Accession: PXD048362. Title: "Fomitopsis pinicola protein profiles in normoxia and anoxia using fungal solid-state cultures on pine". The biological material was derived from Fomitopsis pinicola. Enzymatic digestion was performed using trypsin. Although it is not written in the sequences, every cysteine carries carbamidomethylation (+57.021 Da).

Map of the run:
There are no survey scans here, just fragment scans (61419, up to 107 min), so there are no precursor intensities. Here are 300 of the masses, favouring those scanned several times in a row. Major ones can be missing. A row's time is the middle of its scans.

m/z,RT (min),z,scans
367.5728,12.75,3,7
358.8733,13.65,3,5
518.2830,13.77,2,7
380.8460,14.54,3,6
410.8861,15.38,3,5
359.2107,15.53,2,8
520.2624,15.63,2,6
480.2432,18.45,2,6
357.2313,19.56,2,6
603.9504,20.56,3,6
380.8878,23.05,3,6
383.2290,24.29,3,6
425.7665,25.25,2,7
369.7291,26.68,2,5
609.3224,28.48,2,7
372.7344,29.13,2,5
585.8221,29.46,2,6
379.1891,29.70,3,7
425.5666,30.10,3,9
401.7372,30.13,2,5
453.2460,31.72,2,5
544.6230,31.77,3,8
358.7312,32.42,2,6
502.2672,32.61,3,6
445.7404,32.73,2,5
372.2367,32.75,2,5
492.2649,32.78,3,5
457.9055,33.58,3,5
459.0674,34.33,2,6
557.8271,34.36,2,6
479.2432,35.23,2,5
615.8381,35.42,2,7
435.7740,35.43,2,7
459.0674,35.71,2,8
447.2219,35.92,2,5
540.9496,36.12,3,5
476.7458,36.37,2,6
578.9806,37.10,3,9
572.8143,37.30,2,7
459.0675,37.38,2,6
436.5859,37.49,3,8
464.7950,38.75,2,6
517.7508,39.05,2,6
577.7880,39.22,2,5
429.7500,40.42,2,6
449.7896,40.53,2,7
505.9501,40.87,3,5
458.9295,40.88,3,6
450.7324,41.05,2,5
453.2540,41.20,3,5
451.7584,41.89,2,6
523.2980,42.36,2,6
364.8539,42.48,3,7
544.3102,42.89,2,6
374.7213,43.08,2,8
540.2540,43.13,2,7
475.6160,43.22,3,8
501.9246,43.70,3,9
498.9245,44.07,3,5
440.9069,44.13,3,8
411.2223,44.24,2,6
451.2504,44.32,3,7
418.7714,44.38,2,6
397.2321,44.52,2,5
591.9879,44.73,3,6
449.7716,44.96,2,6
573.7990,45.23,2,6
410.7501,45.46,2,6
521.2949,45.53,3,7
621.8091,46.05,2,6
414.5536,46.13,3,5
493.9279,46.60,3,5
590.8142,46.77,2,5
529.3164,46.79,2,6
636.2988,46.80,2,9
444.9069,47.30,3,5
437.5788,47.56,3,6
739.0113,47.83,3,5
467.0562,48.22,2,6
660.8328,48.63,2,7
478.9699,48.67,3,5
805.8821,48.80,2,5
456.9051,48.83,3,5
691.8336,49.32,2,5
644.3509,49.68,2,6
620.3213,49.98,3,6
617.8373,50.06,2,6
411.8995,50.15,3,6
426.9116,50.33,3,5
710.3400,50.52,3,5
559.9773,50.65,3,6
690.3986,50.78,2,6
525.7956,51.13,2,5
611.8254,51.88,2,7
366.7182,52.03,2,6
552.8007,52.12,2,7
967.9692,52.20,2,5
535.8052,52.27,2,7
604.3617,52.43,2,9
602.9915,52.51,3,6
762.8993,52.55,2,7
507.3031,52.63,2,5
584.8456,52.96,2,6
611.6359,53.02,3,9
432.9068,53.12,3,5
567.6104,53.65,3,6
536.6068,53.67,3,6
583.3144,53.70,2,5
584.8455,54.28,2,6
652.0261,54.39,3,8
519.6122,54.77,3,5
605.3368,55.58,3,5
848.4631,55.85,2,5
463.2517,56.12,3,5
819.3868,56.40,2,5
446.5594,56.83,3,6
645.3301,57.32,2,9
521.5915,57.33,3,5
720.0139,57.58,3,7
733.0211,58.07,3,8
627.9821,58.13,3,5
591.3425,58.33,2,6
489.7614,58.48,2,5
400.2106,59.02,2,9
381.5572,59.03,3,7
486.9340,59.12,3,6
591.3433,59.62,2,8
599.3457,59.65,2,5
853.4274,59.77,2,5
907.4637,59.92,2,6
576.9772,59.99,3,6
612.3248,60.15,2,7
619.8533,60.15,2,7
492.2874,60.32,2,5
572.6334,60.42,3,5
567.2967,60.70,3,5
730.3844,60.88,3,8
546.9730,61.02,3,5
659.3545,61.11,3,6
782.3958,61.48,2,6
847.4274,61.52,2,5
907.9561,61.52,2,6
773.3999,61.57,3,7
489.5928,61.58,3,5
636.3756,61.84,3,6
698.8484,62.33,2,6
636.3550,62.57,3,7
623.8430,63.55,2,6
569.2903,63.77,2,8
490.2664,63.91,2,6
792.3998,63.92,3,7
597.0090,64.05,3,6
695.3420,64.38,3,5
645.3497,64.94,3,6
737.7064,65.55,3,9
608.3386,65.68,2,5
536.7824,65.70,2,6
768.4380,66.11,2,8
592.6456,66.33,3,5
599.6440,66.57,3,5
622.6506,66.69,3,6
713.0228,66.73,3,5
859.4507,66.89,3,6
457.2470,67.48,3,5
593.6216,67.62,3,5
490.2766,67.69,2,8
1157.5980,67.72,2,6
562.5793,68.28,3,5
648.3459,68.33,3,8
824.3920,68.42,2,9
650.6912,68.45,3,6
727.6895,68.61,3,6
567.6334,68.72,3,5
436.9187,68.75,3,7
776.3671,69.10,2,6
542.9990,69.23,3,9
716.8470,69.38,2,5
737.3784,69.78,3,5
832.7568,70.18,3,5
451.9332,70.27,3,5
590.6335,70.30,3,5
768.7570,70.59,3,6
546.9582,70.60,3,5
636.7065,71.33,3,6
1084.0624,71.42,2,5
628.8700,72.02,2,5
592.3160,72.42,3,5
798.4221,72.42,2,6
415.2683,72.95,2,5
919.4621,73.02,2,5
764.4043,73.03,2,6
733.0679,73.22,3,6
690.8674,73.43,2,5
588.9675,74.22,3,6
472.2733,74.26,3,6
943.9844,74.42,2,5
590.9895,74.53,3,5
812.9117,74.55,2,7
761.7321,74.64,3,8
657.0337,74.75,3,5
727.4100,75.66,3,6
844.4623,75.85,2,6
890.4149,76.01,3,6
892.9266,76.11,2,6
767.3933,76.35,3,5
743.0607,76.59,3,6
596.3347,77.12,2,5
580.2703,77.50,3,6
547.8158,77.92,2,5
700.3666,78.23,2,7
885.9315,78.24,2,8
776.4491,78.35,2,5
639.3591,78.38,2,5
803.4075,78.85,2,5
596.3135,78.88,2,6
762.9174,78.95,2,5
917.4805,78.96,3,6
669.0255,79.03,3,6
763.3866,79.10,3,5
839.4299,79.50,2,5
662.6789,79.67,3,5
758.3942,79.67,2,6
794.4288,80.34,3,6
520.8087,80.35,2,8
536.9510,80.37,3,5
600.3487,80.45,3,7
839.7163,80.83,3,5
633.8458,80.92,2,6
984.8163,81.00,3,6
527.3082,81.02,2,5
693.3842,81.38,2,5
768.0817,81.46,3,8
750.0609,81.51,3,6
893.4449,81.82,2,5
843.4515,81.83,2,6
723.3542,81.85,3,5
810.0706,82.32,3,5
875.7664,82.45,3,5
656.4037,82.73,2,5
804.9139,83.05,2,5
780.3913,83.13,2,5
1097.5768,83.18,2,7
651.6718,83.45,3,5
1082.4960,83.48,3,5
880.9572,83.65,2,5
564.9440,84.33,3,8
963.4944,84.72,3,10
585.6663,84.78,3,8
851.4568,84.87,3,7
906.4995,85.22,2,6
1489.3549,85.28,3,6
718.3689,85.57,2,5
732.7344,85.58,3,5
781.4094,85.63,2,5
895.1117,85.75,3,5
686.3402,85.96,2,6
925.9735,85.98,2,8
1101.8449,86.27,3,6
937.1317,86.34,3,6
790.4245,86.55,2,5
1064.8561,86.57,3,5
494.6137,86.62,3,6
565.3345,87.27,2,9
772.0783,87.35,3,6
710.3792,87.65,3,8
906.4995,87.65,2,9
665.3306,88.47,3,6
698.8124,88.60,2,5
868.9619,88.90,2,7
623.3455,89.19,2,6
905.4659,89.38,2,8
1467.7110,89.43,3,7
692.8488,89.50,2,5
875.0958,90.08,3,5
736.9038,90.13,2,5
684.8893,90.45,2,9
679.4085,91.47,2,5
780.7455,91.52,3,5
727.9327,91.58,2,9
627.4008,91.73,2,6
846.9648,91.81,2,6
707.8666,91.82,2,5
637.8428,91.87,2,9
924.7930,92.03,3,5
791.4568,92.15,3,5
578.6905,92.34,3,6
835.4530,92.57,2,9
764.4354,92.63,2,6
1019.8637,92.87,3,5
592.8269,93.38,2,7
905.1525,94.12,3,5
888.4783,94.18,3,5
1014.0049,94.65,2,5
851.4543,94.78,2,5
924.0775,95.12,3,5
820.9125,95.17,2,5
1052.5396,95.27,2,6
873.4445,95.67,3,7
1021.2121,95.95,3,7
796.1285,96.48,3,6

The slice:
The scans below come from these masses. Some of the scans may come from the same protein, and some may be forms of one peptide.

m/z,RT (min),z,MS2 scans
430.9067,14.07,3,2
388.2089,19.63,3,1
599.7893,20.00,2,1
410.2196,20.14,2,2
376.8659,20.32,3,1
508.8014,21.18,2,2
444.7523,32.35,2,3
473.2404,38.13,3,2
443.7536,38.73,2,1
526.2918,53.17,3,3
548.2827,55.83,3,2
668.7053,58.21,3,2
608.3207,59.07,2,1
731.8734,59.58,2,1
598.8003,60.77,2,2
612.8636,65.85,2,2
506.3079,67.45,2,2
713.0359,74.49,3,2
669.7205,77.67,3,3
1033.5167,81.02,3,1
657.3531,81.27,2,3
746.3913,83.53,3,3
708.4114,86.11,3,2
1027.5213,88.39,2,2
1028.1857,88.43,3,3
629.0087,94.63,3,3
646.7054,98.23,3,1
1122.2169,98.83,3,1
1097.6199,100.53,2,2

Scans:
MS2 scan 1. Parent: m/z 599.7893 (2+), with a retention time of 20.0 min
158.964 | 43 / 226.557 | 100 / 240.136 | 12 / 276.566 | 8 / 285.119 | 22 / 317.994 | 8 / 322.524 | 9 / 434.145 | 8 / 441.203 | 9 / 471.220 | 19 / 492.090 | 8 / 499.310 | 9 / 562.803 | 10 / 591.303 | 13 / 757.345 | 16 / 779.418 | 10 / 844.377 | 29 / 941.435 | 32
Peptide: ASVPSGASTGVHE, fairly confident
Annotated peaks: y2 = 285.119; y4 = 441.203; y8 = 757.345; y9 = 844.377; y10 = 941.435; y10²⁺ = 471.220; b3-H2O = 240.136

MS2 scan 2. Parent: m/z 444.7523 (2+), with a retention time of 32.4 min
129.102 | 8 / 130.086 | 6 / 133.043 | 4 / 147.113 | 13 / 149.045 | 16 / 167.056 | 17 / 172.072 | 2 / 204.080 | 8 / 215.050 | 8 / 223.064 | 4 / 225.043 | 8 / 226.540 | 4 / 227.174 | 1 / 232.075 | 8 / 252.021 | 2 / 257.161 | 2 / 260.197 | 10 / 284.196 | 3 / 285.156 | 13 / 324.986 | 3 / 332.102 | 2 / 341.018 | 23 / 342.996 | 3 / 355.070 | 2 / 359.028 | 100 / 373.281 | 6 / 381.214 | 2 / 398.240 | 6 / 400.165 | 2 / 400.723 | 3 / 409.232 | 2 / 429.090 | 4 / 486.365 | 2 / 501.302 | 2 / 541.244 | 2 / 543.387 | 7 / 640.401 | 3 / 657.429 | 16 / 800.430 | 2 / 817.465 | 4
Peptide: ACNGLLLK, confident
Annotated peaks: y1 = 147.113; y2 = 260.197; y3 = 373.281; y4 = 486.365; y5 = 543.387; y6 = 657.429; y7 = 817.465; y7²⁺ = 409.232; b2 = 232.075; y1-H2O = 129.102; y1-NH3 = 130.086; y6-NH3 = 640.401; y7-NH3 = 800.430; y7-NH3²⁺ = 400.723; a2 = 204.080; int(GLL) = 284.196; int(NGL) = 285.156; int(CNG) = 332.102; int(NGLL) = 398.240; immonium C(cam) = 133.043

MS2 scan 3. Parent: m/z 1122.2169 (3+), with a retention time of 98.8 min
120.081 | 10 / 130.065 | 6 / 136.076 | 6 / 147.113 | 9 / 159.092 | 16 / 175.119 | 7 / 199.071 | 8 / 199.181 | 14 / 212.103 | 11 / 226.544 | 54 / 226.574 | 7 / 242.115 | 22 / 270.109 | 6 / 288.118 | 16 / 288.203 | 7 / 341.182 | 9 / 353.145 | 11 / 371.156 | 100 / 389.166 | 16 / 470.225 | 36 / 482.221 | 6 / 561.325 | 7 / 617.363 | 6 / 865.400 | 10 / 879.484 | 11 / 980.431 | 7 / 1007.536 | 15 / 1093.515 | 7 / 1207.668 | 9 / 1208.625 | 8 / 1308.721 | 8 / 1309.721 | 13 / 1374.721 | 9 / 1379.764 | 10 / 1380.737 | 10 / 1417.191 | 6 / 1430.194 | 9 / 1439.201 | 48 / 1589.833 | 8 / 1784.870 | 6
Peptide: YGIDAVNVGDEGGFAPNVSGAEESLELLTEAIK, tentative
Annotated peaks: y1 = 147.113; y5 = 561.325; y12 = 1374.721; y15 = 1589.833; immonium F = 120.081; immonium Y = 136.076

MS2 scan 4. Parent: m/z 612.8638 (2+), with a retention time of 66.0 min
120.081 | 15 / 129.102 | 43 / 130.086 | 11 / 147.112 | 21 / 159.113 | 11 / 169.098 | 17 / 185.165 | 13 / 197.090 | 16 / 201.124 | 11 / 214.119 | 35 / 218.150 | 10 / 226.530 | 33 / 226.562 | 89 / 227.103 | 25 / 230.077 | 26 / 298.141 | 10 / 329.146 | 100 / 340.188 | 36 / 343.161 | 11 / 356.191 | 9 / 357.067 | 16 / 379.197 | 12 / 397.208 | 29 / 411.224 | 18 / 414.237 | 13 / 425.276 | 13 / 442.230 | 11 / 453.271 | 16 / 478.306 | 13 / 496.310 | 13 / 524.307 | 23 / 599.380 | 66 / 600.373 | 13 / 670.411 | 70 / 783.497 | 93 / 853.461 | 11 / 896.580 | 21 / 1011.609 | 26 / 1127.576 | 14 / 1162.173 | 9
Peptide: VNDIIAPELIK, confident
Annotated peaks: y1 = 147.112; y5 = 599.380; y6 = 670.411; y7 = 783.497; y8 = 896.580; y9 = 1011.609; b2 = 214.119; b3 = 329.146; b4 = 442.230; y1-H2O = 129.102; y1-NH3 = 130.086; b2-NH3 = 197.090; a4 = 414.237; int(AP) = 169.098; int(PE) = 227.103; int(ND) = 230.077; int(APE) = 298.141; int(PEL) = 340.188; int(NDI) = 343.161; int(IAPE) = 411.224; int(PELI) = 453.271

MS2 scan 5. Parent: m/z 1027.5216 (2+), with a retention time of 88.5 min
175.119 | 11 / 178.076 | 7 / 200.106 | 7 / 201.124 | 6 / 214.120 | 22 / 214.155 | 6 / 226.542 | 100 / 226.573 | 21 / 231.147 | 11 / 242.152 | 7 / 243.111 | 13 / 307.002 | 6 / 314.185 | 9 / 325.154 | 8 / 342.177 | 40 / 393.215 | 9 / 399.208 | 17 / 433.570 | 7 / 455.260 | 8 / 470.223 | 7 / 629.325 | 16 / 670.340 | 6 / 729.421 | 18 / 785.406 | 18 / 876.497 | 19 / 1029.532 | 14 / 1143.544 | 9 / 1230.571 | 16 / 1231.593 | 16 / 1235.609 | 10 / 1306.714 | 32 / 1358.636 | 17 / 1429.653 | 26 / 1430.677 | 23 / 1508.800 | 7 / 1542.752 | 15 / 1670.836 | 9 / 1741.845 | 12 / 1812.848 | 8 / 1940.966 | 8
Peptide: IQAAQLAQSDGWGVMVSHR, fairly confident
Annotated peaks: y1 = 175.119; y3 = 399.208; y5 = 629.325; y7 = 785.406; y10 = 1143.544; y11 = 1230.571; y12 = 1358.636; y13 = 1429.653; y14 = 1542.752; y15 = 1670.836; y16 = 1741.845; y17 = 1812.848; y18 = 1940.966; b2 = 242.152; a2 = 214.155

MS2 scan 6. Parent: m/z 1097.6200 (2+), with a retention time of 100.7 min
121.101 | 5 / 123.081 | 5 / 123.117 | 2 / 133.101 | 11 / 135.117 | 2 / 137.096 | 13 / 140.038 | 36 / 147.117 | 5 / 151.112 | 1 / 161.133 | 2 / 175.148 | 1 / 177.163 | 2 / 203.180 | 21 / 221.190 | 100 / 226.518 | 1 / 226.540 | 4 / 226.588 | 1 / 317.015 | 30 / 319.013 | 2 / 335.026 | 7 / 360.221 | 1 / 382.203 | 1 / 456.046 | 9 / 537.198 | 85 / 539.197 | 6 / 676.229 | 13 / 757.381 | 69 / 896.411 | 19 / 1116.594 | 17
Peptide: no confident match

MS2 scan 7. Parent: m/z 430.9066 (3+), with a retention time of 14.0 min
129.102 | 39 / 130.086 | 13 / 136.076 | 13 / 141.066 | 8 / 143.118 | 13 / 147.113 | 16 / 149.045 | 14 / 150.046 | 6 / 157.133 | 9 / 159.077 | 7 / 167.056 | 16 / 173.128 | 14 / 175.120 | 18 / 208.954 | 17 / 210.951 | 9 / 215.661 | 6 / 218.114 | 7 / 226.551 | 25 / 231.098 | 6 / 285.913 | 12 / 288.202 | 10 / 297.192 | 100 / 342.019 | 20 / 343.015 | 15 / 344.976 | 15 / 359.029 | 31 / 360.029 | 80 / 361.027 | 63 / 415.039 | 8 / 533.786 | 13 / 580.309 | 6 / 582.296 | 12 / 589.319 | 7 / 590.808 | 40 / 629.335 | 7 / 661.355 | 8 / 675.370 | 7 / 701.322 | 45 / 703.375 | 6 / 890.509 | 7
Peptide: LGTETYHTLKK, tentative or IGTETYHTLKK, tentative
Annotated peaks (best match): y1 = 147.113; y7 = 890.509; y10²⁺ = 589.319; y1-H2O = 129.102; y1-NH3 = 130.086; y10-H2O²⁺ = 580.309; a2 = 143.118; immonium Y = 136.076

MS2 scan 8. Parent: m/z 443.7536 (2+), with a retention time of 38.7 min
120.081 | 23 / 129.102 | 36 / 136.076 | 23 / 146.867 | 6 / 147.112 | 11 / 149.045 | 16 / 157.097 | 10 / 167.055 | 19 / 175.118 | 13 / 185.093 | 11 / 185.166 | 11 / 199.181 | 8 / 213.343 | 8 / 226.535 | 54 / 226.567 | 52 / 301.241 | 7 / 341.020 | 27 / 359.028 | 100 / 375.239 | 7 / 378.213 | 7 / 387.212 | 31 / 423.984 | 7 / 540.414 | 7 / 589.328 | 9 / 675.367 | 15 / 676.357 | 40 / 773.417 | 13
Peptide: IPSVDLSR, fairly confident
Annotated peaks: y1 = 175.118; y3 = 375.239; y5 = 589.328; y6 = 676.357; y7 = 773.417; y7²⁺ = 387.212; y7-H2O²⁺ = 378.213

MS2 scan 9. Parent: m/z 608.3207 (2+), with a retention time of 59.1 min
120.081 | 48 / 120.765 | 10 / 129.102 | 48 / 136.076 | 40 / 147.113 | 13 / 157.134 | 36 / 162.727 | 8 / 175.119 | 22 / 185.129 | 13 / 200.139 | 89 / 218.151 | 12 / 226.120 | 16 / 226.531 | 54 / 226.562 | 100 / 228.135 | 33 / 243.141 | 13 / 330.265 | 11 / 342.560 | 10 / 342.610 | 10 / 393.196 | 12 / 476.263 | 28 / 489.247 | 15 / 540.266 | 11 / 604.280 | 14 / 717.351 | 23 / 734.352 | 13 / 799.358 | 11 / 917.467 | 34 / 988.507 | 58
Peptide: NIASLIDEANR, confident
Annotated peaks: y1 = 175.119; y4 = 489.247; y5 = 604.280; y6 = 717.351; y8 = 917.467; y9 = 988.507; b2 = 228.135; a2 = 200.139

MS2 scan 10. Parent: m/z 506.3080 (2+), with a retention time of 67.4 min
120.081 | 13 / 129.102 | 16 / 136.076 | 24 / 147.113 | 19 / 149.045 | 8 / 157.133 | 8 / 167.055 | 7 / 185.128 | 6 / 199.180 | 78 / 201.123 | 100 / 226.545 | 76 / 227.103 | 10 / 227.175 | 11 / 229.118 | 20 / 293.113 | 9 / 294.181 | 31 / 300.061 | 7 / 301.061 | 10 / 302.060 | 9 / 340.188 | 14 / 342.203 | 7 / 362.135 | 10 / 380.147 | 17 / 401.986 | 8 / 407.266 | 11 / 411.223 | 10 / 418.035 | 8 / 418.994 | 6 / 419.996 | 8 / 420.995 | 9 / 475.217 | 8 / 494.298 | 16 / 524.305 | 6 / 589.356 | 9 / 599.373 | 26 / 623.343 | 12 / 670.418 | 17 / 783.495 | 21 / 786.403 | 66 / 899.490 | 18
Compared with scan 4, the neutral mass is about 213.11 Da lighter. Recurring here: scan 4's y1, y5, y6 and y7. Moved by the same mass: that scan's b4 to 229.118 (b2 here).
Peptide: DIIAPELIK, confident
Annotated peaks: y1 = 147.113; y5 = 599.373; y6 = 670.418; y7 = 783.495; b2 = 229.118; b3 = 342.203; y1-H2O = 129.102; a2 = 201.123; int(PEL) = 340.188; int(IAPE) = 411.223

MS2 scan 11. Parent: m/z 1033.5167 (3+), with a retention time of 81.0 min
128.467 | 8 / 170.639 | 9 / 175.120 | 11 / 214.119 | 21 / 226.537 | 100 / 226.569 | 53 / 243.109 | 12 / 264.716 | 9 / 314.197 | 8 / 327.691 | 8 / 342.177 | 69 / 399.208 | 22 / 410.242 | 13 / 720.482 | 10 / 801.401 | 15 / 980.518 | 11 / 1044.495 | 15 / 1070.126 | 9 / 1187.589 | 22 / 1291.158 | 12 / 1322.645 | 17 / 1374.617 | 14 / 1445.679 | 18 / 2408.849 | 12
Peptide: VNQIGTISESIQAAQLAQSDGWGVM[Oxidation]VSHR, fairly confident
Annotated peaks: y1 = 175.120; y3 = 399.208; y7 = 801.401; y9 = 1044.495; y12 = 1374.617; y13 = 1445.679; y25²⁺ = 1322.645; b2 = 214.119; b3 = 342.177; int(NQ) = 243.109

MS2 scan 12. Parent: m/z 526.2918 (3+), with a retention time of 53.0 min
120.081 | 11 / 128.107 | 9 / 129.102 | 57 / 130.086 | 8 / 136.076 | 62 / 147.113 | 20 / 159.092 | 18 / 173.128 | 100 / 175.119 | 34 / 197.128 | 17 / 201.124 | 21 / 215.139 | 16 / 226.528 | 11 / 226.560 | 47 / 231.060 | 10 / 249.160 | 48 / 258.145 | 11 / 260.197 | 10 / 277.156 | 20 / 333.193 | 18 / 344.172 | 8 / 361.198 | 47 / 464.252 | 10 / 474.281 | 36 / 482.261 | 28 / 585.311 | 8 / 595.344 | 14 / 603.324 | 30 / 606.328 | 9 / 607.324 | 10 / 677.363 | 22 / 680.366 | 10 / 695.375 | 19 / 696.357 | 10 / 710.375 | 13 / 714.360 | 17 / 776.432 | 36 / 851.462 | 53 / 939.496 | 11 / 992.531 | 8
Peptide: VTQQKEIDDFLIK, fairly confident
Annotated peaks: y1 = 147.113; y2 = 260.197; y8 = 992.531; b2 = 201.124; y1-H2O = 129.102; y1-NH3 = 130.086; y11-NH3²⁺ = 680.366; b6-H2O = 696.357; a2 = 173.128; immonium F = 120.081
Probably co-isolated: LYVASSVWK (2+, m/z 526.79): b2 = 277.156; y2 = 333.193; y5 = 606.328; y6 = 677.363; y7 = 776.432; y8 = 939.496

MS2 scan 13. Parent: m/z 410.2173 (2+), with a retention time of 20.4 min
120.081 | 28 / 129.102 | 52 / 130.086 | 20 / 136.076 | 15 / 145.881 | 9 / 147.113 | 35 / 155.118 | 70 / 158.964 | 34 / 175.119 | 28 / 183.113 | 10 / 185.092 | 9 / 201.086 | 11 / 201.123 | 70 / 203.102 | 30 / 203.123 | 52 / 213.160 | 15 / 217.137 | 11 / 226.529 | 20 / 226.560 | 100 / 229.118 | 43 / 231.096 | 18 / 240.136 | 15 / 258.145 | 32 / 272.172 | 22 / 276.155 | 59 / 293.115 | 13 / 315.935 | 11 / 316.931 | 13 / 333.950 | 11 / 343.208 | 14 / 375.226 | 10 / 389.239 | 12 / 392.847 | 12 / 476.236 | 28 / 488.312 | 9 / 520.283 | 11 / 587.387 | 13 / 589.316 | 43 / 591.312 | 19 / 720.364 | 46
Peptide: VEAMIEK, fairly confident
Annotated peaks: y1 = 147.113; y2 = 276.155; y3 = 389.239; y4 = 520.283; y5 = 591.312; y6 = 720.364; b2 = 229.118; y1-H2O = 129.102; y1-NH3 = 130.086; y2-H2O = 258.145; a2 = 201.123

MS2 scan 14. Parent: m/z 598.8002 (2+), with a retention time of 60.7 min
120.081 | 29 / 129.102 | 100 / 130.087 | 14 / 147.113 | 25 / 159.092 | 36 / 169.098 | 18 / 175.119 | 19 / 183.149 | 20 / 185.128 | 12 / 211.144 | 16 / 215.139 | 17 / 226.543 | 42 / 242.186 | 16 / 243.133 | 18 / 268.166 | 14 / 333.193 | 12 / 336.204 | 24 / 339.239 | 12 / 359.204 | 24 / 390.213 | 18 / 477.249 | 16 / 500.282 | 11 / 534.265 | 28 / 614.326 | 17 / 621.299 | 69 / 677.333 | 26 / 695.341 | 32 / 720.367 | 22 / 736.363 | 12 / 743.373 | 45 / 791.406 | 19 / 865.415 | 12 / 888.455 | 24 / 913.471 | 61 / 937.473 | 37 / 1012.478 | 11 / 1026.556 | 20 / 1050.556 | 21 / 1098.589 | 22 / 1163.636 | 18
Peptide: IAFEVYDPSR, fairly confident
Annotated peaks: y1 = 175.119; y3 = 359.204; y6 = 736.363; y7 = 865.415; y8 = 1012.478; b2 = 185.128; immonium F = 120.081

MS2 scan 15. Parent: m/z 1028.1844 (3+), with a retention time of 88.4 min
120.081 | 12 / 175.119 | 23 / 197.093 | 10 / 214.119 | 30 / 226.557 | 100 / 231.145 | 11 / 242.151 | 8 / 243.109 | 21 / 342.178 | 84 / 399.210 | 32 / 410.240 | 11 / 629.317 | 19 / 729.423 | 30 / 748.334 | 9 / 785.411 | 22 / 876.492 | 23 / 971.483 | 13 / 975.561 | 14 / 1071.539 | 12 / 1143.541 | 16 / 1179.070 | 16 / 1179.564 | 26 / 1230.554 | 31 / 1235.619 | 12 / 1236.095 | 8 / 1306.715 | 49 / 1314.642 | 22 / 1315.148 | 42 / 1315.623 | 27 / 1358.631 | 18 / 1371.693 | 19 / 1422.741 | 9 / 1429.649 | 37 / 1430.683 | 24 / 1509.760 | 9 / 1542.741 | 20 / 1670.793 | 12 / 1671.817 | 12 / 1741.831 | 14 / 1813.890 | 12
Against scan 11, this peptide measures about 16.00 Da lighter. Recurring here: that scan's b2, b3, y1 and y3. Moved by the same mass, divided by the ion's charge: that scan's y7 to 785.411, y12 to 1358.631, y25²⁺ to 1314.642.
Peptide: VNQIGTISESIQAAQLAQSDGWGVMVSHR, confident
Annotated peaks: y1 = 175.119; y3 = 399.210; y5 = 629.317; y7 = 785.411; y8 = 971.483; y10 = 1143.541; y11 = 1230.554; y12 = 1358.631; y13 = 1429.649; y14 = 1542.741; y15 = 1670.793; y16 = 1741.831; y22²⁺ = 1179.070; y23²⁺ = 1235.619; y25²⁺ = 1314.642; b2 = 214.119; b3 = 342.178; b2-NH3 = 197.093; int(QI) = 242.151; int(NQ) = 243.109; y22²⁺ 13C = 1179.564; y25²⁺ 13C = 1315.148
Probably co-isolated: VGFAGNSDPSFVFPTAIATR (2+, m/z 1027.52): y7 = 729.423; y8 = 876.492; y9 = 975.561; y12 = 1306.715

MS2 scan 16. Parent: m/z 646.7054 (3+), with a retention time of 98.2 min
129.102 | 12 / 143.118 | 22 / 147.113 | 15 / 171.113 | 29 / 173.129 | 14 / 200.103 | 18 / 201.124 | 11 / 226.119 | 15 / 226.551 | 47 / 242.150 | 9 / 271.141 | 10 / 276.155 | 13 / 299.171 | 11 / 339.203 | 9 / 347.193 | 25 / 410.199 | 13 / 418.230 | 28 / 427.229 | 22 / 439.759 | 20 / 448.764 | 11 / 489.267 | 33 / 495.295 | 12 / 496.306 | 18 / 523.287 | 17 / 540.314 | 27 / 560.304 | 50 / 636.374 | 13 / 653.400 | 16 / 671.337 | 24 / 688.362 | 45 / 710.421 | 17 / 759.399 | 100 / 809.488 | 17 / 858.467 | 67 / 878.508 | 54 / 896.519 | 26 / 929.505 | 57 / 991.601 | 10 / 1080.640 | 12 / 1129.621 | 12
Peptide: LGANAILGVSIAVAQAAAAEK, confident
Annotated peaks: y1 = 147.113; y2 = 276.155; y3 = 347.193; y4 = 418.230; y5 = 489.267; y6 = 560.304; y7 = 688.362; y8 = 759.399; y9 = 858.467; y10 = 929.505; y12 = 1129.621; b2 = 171.113; b3 = 242.150; b5 = 427.229; b6 = 540.314; b7 = 653.400; b8 = 710.421; b9 = 809.488; b10 = 896.519; b12 = 1080.640; y1-H2O = 129.102; y7-NH3 = 671.337; b5-NH3 = 410.199; b6-NH3 = 523.287; b7-NH3 = 636.374; b10-H2O = 878.508; b11-H2O = 991.601; a2 = 143.118; int(SI-CO) = 173.129; int(AQ) = 200.103; int(SI) = 201.124; int(AQA) = 271.141; int(NAI) = 299.171

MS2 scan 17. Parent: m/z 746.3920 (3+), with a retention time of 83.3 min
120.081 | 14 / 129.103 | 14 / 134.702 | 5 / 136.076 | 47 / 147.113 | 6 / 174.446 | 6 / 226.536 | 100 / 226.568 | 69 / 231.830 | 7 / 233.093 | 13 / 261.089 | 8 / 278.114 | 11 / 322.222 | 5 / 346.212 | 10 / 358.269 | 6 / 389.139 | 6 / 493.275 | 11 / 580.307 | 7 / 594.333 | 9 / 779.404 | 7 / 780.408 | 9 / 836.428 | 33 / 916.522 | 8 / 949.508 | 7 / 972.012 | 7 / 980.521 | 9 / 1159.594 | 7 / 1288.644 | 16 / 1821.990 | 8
Peptide: YNQLLRIEEELGNATFAGAK, fairly confident
Annotated peaks: y1 = 147.113; y4 = 346.212; y5 = 493.275; y6 = 594.333; y8 = 779.404; y9 = 836.428; y10 = 949.508; y18²⁺ = 980.521; b2 = 278.114; b9 = 1159.594; b9²⁺ = 580.307; b10 = 1288.644; y1-H2O = 129.103; y18-NH3²⁺ = 972.012; b2-NH3 = 261.089; b3-NH3 = 389.139; immonium F = 120.081; immonium Y = 136.076

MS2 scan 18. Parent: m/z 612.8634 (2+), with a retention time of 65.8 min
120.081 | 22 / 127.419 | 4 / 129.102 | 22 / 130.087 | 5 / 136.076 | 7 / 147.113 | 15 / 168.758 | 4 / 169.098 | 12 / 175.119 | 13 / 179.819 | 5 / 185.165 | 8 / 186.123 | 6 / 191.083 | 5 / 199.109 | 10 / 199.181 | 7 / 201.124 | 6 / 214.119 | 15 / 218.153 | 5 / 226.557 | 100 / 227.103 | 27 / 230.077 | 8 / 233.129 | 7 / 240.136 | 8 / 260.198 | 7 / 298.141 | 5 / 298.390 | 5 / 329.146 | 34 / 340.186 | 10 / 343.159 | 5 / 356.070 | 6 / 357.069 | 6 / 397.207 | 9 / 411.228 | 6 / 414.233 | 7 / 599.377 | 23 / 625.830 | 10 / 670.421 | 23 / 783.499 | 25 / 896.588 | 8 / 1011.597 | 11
The same precursor as scan 4 and at about the same time. The peaks in common include that scan's b2, b3, y1, y5, y6, y7 and y8.
Peptide: VNDIIAPELIK, confident
Annotated peaks: y1 = 147.113; y2 = 260.198; y5 = 599.377; y6 = 670.421; y7 = 783.499; y8 = 896.588; b2 = 214.119; b3 = 329.146; y1-H2O = 129.102; y1-NH3 = 130.087; a2 = 186.123; int(APE) = 298.141; int(PEL) = 340.186; int(IAPE) = 411.228

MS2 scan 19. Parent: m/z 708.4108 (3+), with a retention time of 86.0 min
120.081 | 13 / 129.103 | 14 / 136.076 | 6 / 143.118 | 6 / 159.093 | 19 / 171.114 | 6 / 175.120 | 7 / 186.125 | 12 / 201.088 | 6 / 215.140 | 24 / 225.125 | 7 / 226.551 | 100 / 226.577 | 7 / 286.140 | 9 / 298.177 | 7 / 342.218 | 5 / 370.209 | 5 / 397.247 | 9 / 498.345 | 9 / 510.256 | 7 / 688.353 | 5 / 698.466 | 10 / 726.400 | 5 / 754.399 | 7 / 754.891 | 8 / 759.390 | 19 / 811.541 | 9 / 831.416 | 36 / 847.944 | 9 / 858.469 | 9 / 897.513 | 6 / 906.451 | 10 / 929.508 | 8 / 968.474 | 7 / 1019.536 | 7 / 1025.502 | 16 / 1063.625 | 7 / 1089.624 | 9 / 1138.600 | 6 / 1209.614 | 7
Relative to scan 16, this peptide measures about 185.12 Da heavier. Shared peaks include that scan's y7, y8, y9 and y10.
Peptide: GKLGANAILGVSIAVAQAAAAEK, tentative
Annotated peaks: y7 = 688.353; y8 = 759.390; y9 = 858.469; y10 = 929.508; b2 = 186.125; y1-H2O = 129.103; b12-H2O = 1063.625

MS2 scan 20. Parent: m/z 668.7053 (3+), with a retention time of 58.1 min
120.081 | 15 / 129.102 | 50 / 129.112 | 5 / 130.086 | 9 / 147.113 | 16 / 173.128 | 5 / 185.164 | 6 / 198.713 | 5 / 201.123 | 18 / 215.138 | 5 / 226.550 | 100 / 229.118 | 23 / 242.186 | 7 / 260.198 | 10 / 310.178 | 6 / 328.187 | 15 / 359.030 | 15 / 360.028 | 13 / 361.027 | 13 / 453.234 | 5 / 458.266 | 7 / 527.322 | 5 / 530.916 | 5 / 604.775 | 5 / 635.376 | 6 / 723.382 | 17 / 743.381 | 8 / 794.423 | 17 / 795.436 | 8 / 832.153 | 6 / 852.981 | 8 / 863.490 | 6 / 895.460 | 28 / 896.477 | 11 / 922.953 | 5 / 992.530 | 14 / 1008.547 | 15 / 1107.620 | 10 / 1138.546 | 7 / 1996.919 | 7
Against scan 12, the neutral mass is about 427.24 Da heavier. Recurring here: scan 12's y1, y2 and y8.
Peptide: ADLKVTQQKEIDDFLIK, fairly confident
Annotated peaks: y1 = 147.113; y2 = 260.198; y5 = 635.376; y7 = 863.490; y8 = 992.530; y14²⁺ = 852.981; b5 = 527.322; y1-H2O = 129.102; y1-NH3 = 130.086; y2-H2O = 242.186; immonium F = 120.081

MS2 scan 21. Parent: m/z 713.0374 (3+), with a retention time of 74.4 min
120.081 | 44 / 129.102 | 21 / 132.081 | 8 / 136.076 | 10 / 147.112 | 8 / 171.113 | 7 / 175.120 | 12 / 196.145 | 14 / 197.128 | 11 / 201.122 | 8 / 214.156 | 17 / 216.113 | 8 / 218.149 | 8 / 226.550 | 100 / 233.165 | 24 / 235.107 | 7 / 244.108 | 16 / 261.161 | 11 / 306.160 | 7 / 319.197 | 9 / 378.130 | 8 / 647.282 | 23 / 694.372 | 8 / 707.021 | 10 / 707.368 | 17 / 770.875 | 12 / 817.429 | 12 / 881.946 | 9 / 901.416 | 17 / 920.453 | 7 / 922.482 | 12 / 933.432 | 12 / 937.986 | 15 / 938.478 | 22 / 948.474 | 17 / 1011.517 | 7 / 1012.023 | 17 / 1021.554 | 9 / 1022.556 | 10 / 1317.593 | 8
Peptide: QIFDSRGNPTVEVDLFTAK, fairly confident
Annotated peaks: y1 = 147.112; y2 = 218.149; y3 = 319.197; y6 = 694.372; y8 = 922.482; y9 = 1021.554; y15²⁺ = 817.429; y17²⁺ = 948.474; y1-H2O = 129.102; y2-NH3 = 201.122; b8-NH3 = 901.416; b14-H2O²⁺ = 770.875; a2 = 214.156; immonium F = 120.081; y9 13C = 1022.556

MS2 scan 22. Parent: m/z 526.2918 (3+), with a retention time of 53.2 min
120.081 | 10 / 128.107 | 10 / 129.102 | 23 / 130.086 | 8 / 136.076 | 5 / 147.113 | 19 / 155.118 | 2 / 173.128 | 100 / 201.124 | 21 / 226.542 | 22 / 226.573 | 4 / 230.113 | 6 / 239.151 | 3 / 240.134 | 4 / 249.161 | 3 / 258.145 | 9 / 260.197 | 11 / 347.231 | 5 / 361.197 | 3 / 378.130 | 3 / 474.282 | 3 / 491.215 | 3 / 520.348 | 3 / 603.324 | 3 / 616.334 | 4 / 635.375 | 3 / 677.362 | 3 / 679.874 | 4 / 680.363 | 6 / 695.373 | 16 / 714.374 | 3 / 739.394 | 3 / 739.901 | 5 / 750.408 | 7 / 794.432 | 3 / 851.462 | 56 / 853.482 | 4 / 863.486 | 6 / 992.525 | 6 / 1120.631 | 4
Same precursor as scan 12 and at about the same time. The peaks in common include scan 12's b2, y1, y2 and y8.
Peptide: VTQQKEIDDFLIK, confident
Annotated peaks: y1 = 147.113; y2 = 260.197; y4 = 520.348; y5 = 635.375; y6 = 750.408; y7 = 863.486; y8 = 992.525; y9 = 1120.631; y12²⁺ = 739.394; b2 = 201.124; b6 = 714.374; y1-H2O = 129.102; y1-NH3 = 130.086; y10-NH3²⁺ = 616.334; y11-H2O²⁺ = 679.874; y11-NH3²⁺ = 680.363; a2 = 173.128; int(TQ) = 230.113; int(DDF) = 378.130; int(IDDF) = 491.215; immonium F = 120.081; y12²⁺ 13C = 739.901
Probably co-isolated: SIGVSNFSIK (2+, m/z 526.29): b3 = 258.145; y3 = 347.231; y6 = 695.373; y8 = 851.462

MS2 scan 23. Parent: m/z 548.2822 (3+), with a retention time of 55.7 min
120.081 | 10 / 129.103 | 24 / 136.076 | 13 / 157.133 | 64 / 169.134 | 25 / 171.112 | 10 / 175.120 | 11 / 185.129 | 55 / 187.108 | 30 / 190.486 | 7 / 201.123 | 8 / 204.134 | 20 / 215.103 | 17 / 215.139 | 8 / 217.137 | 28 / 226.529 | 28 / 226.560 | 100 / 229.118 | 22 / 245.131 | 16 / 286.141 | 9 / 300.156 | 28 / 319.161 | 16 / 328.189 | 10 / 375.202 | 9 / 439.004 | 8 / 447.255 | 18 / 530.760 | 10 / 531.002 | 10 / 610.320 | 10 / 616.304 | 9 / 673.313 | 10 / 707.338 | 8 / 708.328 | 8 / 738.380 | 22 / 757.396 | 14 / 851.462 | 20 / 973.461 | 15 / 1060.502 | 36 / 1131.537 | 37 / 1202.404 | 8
Peptide: IALDVASSEFYKDGK, confident
Annotated peaks: y2 = 204.134; y3 = 319.161; y4 = 447.255; y5 = 610.320; y8 = 973.461; y9 = 1060.502; y9²⁺ = 530.760; y10 = 1131.537; y12²⁺ = 673.313; b2 = 185.129; b8 = 757.396; y1-H2O = 129.103; y2-NH3 = 187.108; a2 = 157.133; int(VA) = 171.112; int(LD-CO) = 201.123; int(DV) = 215.103; int(LD) = 229.118; int(DVA) = 286.141; int(ALD) = 300.156; int(LDV) = 328.189; immonium F = 120.081; immonium Y = 136.076

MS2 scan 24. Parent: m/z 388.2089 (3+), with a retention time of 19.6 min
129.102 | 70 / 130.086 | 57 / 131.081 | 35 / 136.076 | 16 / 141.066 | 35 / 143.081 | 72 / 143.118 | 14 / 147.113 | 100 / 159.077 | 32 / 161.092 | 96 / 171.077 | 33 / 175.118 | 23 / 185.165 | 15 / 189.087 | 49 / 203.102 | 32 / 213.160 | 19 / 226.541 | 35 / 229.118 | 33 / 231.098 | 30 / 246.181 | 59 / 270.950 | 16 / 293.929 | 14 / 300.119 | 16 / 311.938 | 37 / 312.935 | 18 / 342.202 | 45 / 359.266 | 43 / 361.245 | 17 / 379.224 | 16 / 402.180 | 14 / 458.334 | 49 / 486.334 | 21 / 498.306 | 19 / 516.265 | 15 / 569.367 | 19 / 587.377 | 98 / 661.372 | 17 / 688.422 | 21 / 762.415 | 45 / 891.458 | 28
Peptide: LGTETYHTLK, tentative or IGTETYHTLK, tentative
Annotated peaks (best match): y1 = 147.113; y3 = 361.245; y4 = 498.306; y5 = 661.372; y6 = 762.415; y7 = 891.458; y1-H2O = 129.102; y1-NH3 = 130.086; y9-H2O²⁺ = 516.265; a2 = 143.118; int(TYH) = 402.180; immonium Y = 136.076

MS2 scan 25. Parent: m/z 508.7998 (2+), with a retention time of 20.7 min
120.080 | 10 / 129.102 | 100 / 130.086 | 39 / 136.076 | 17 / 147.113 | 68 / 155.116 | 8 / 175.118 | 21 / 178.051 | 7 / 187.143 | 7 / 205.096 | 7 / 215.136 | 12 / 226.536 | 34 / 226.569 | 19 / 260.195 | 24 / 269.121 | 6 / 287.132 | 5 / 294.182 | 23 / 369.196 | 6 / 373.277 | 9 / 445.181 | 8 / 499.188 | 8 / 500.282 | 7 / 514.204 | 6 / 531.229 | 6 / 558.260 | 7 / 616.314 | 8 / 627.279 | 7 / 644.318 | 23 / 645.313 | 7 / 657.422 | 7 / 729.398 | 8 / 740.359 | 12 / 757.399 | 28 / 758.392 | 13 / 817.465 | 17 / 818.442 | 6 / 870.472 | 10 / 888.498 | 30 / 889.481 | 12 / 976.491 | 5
Against scan 2, this peptide measures about 128.10 Da heavier. The peaks in common include scan 2's y1, y2, y3, y6 and y7.
Peptide: KACNGLLLK, confident
Annotated peaks: y1 = 147.113; y2 = 260.195; y3 = 373.277; y6 = 657.422; y7 = 817.465; y8 = 888.498; b5 = 531.229; b6 = 644.318; b7 = 757.399; b8 = 870.472; y1-H2O = 129.102; y1-NH3 = 130.086; b5-NH3 = 514.204; b6-NH3 = 627.279; b7-NH3 = 740.359; precursor-NH3²⁺ = 500.282; int(CNGL) = 445.181

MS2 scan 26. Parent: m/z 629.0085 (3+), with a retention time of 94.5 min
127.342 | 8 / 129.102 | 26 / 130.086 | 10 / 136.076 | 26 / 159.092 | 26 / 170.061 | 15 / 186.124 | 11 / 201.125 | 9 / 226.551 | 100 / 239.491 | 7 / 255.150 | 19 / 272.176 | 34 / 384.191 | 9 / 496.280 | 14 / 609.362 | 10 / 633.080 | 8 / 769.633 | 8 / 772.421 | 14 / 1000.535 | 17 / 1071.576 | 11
Peptide: WISGKELADLYLSYVK, fairly confident
Annotated peaks: y4 = 496.280; y5 = 609.362; y6 = 772.421; y8 = 1000.535; y9 = 1071.576; y1-H2O = 129.102; y1-NH3 = 130.086; a2 = 272.176; int(GK) = 186.124; int(IS) = 201.125; immonium Y = 136.076; immonium W = 159.092

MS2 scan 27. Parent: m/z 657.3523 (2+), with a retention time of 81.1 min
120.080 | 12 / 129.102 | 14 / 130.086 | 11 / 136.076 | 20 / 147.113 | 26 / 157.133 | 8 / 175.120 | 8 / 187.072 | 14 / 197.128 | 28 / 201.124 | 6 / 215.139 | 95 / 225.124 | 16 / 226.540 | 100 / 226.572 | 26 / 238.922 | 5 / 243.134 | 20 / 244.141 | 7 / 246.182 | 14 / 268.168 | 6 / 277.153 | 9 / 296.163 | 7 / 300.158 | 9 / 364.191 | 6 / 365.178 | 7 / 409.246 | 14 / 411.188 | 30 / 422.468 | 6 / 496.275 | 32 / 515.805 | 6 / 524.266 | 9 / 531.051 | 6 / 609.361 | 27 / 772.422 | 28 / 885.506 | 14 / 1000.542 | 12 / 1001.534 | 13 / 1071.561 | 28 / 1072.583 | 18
Against scan 26, the neutral mass is about 571.31 Da lighter. Recurring here: scan 26's y4, y5, y6, y8 and y9.
Peptide: ELADLYLSYVK, confident
Annotated peaks: y1 = 147.113; y2 = 246.182; y3 = 409.246; y4 = 496.275; y5 = 609.361; y6 = 772.422; y7 = 885.506; y8 = 1000.542; y9 = 1071.561; b2 = 243.134; y1-H2O = 129.102; y1-NH3 = 130.086; b2-H2O = 225.124; b3-H2O = 296.163; b4-H2O = 411.188; b5-H2O = 524.266; a2 = 215.139; int(AD) = 187.072; int(LS) = 201.124; int(LY) = 277.153; int(LAD) = 300.158; immonium Y = 136.076

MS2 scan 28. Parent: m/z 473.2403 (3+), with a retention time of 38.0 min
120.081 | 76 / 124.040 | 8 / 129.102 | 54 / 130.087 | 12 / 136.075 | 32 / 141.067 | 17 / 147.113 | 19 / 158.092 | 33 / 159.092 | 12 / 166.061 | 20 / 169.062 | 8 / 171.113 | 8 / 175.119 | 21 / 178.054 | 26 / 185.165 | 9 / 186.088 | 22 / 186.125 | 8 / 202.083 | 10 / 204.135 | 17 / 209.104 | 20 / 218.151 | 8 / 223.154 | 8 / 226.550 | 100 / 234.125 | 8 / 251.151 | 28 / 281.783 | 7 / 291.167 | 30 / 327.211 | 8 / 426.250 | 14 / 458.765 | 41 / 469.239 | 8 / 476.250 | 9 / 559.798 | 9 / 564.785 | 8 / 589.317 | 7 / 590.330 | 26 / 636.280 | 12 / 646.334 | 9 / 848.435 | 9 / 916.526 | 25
Peptide: NANSDPTKWISGK, confident
Annotated peaks: y1 = 147.113; y2 = 204.135; y3 = 291.167; y5 = 590.330; y8 = 916.526; y8²⁺ = 458.765; y10²⁺ = 559.798; b2 = 186.088; y1-H2O = 129.102; y1-NH3 = 130.087; y2-H2O = 186.125; b2-NH3 = 169.062; a2 = 158.092; immonium W = 159.092

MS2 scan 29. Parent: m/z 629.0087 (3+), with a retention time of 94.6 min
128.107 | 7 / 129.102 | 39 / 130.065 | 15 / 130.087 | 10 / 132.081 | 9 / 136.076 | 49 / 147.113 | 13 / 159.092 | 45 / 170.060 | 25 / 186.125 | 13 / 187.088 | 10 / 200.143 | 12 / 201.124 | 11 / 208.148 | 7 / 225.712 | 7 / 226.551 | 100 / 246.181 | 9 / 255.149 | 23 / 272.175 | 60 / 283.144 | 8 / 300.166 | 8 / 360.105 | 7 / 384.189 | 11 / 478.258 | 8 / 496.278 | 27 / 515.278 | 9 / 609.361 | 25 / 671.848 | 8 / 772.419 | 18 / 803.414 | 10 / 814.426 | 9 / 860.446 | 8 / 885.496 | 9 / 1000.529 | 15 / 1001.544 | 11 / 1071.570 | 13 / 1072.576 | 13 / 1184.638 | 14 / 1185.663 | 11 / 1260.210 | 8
Same precursor as scan 26 and at about the same time. Recurring here: scan 26's y4, y5, y6 and y9.
Peptide: WISGKELADLYLSYVK, confident
Annotated peaks: y1 = 147.113; y2 = 246.181; y4 = 496.278; y5 = 609.361; y6 = 772.419; y9 = 1071.570; y10 = 1184.638; b2 = 300.166; b8 = 885.496; b9 = 1000.529; y1-H2O = 129.102; y1-NH3 = 130.087; y4-H2O = 478.258; a2 = 272.175; int(GK) = 186.125; int(IS) = 201.124; immonium Y = 136.076; immonium W = 159.092; y9 13C = 1072.576

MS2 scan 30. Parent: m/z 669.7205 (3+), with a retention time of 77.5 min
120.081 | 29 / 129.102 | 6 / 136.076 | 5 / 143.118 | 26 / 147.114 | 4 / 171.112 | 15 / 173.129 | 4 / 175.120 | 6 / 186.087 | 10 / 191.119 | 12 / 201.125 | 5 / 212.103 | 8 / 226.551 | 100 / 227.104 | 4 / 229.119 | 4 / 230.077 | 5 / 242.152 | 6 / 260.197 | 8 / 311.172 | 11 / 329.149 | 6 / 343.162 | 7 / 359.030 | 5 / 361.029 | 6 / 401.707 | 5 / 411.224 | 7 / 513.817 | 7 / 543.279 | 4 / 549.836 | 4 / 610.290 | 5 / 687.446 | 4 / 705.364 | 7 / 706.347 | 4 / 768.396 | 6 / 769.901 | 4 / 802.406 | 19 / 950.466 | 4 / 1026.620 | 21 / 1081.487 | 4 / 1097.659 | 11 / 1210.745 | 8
Peptide: AVANVNDIIAPELIKADLK, fairly confident
Annotated peaks: y1 = 147.114; y2 = 260.197; y6 = 687.446; y9 = 1026.620; y9²⁺ = 513.817; y10 = 1097.659; y11 = 1210.745; b2 = 171.112; b3 = 242.152; y1-H2O = 129.102; a2 = 143.118; int(VND) = 329.149; int(NDI) = 343.162; int(IAPE) = 411.224

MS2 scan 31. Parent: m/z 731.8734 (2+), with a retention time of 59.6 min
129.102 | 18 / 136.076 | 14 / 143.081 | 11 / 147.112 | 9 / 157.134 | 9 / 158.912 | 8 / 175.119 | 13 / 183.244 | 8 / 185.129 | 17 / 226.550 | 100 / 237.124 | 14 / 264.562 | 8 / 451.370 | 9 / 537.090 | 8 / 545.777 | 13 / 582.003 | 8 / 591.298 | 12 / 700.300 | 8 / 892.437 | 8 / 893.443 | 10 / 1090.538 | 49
Peptide: IASTPTCIELAMR, fairly confident
Annotated peaks: y1 = 175.119; y7 = 892.437; y9 = 1090.538; y9²⁺ = 545.777; b2 = 185.129; a2 = 157.134

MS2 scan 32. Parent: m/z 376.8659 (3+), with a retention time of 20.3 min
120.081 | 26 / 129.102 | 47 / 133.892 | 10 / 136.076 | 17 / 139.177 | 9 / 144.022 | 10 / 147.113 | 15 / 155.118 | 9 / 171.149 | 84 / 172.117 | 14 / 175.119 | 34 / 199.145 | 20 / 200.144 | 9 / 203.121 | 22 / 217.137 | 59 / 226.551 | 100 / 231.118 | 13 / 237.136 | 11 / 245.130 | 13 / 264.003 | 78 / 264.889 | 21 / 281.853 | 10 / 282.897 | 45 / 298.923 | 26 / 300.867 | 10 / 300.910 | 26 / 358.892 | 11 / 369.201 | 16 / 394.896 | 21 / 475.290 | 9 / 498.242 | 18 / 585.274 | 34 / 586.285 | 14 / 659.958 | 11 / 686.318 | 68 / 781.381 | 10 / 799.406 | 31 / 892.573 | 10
Peptide: VVMLTSEGHR, confident
Annotated peaks: y1 = 175.119; y3 = 369.201; y4 = 498.242; y5 = 585.274; y6 = 686.318; y7 = 799.406; b2 = 199.145; a2 = 171.149

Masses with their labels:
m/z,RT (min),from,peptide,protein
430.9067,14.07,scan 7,LGTETYHTLKK (I or L uncertain),phosphopyruvate hydratase (S8F7G9)
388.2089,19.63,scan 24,LGTETYHTLK (I or L uncertain),phosphopyruvate hydratase (S8F7G9)
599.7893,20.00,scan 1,ASVPSGASTGVHE,phosphopyruvate hydratase (S8F7G9)
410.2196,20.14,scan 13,VEAMIEK,MYND-type domain-containing protein (S8E4E2)
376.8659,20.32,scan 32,VVMLTSEGHR,NAD-binding protein (S8EUB9)
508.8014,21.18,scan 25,KACNGLLLK,phosphopyruvate hydratase (S8F7G9)
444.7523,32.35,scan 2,ACNGLLLK,phosphopyruvate hydratase (S8F7G9)
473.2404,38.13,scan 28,NANSDPTKWISGK,phosphopyruvate hydratase (S8F7G9)
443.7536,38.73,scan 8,IPSVDLSR,LAG1-DNAbind-domain-containing protein (S8FV28)
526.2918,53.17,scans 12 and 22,VTQQKEIDDFLIK,phosphopyruvate hydratase (S8F7G9)
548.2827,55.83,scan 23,IALDVASSEFYKDGK,phosphopyruvate hydratase (S8F7G9)
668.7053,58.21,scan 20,ADLKVTQQKEIDDFLIK,phosphopyruvate hydratase (S8F7G9)
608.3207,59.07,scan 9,NIASLIDEANR,MYND-type domain-containing protein (S8E4E2)
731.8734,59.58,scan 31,IASTPTCIELAMR,MYND-type domain-containing protein (S8E4E2)
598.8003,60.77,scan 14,IAFEVYDPSR,LAG1-DNAbind-domain-containing protein (S8FV28)
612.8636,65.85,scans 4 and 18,VNDIIAPELIK,phosphopyruvate hydratase (S8F7G9)
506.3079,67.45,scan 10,DIIAPELIK,phosphopyruvate hydratase (S8F7G9)
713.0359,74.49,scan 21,QIFDSRGNPTVEVDLFTAK,phosphopyruvate hydratase (S8F7G9)
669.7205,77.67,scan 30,AVANVNDIIAPELIKADLK,phosphopyruvate hydratase (S8F7G9)
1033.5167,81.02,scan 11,VNQIGTISESIQAAQLAQSDGWGVM[Oxidation]VSHR,phosphopyruvate hydratase (S8F7G9)
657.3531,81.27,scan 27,ELADLYLSYVK,phosphopyruvate hydratase (S8F7G9)
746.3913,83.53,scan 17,YNQLLRIEEELGNATFAGAK,phosphopyruvate hydratase (S8F7G9)
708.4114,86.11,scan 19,GKLGANAILGVSIAVAQAAAAEK (uncertain),"phosphopyruvate hydratase (S8F7G9), if the peptide is right"
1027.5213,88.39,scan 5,IQAAQLAQSDGWGVMVSHR,phosphopyruvate hydratase (S8F7G9)
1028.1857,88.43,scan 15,VNQIGTISESIQAAQLAQSDGWGVMVSHR,phosphopyruvate hydratase (S8F7G9)
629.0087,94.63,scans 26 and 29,WISGKELADLYLSYVK,phosphopyruvate hydratase (S8F7G9)
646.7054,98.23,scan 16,LGANAILGVSIAVAQAAAAEK,phosphopyruvate hydratase (S8F7G9)
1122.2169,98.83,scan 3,YGIDAVNVGDEGGFAPNVSGAEESLELLTEAIK (uncertain),"phosphopyruvate hydratase (S8F7G9), if the peptide is right"
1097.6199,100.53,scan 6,unlabelled,-

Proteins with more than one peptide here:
- Scans 1, 2, 4, 5, 7, 10, 11, 12, 15, 16, 17, 18, 20, 21, 22, 23, 24, 25, 26, 27, 28, 29 and 30: 19 peptides of phosphopyruvate hydratase (FOMPIDRAFT_1026101, S8F7G9, Fomitopsis schrenkii). These scans cover residues 10-28, 33-45, 65-96, 106-126, 185-195, 243-257, 264-287, 337-374 and 409-428 of its 442 residues. Scans 3 and 19 may belong here too.
- Scans 8 and 14: 2 peptides of LAG1-DNAbind-domain-containing protein (FOMPIDRAFT_136788, S8FV28, Fomitopsis schrenkii). These scans cover residues 190-197 and 561-570 of its 866 residues.
- Scans 9, 13 and 31: 3 peptides of MYND-type domain-containing protein (FOMPIDRAFT_1109036, S8E4E2, Fomitopsis schrenkii). These scans cover residues 140-152, 474-484 and 531-537 of its 555 residues.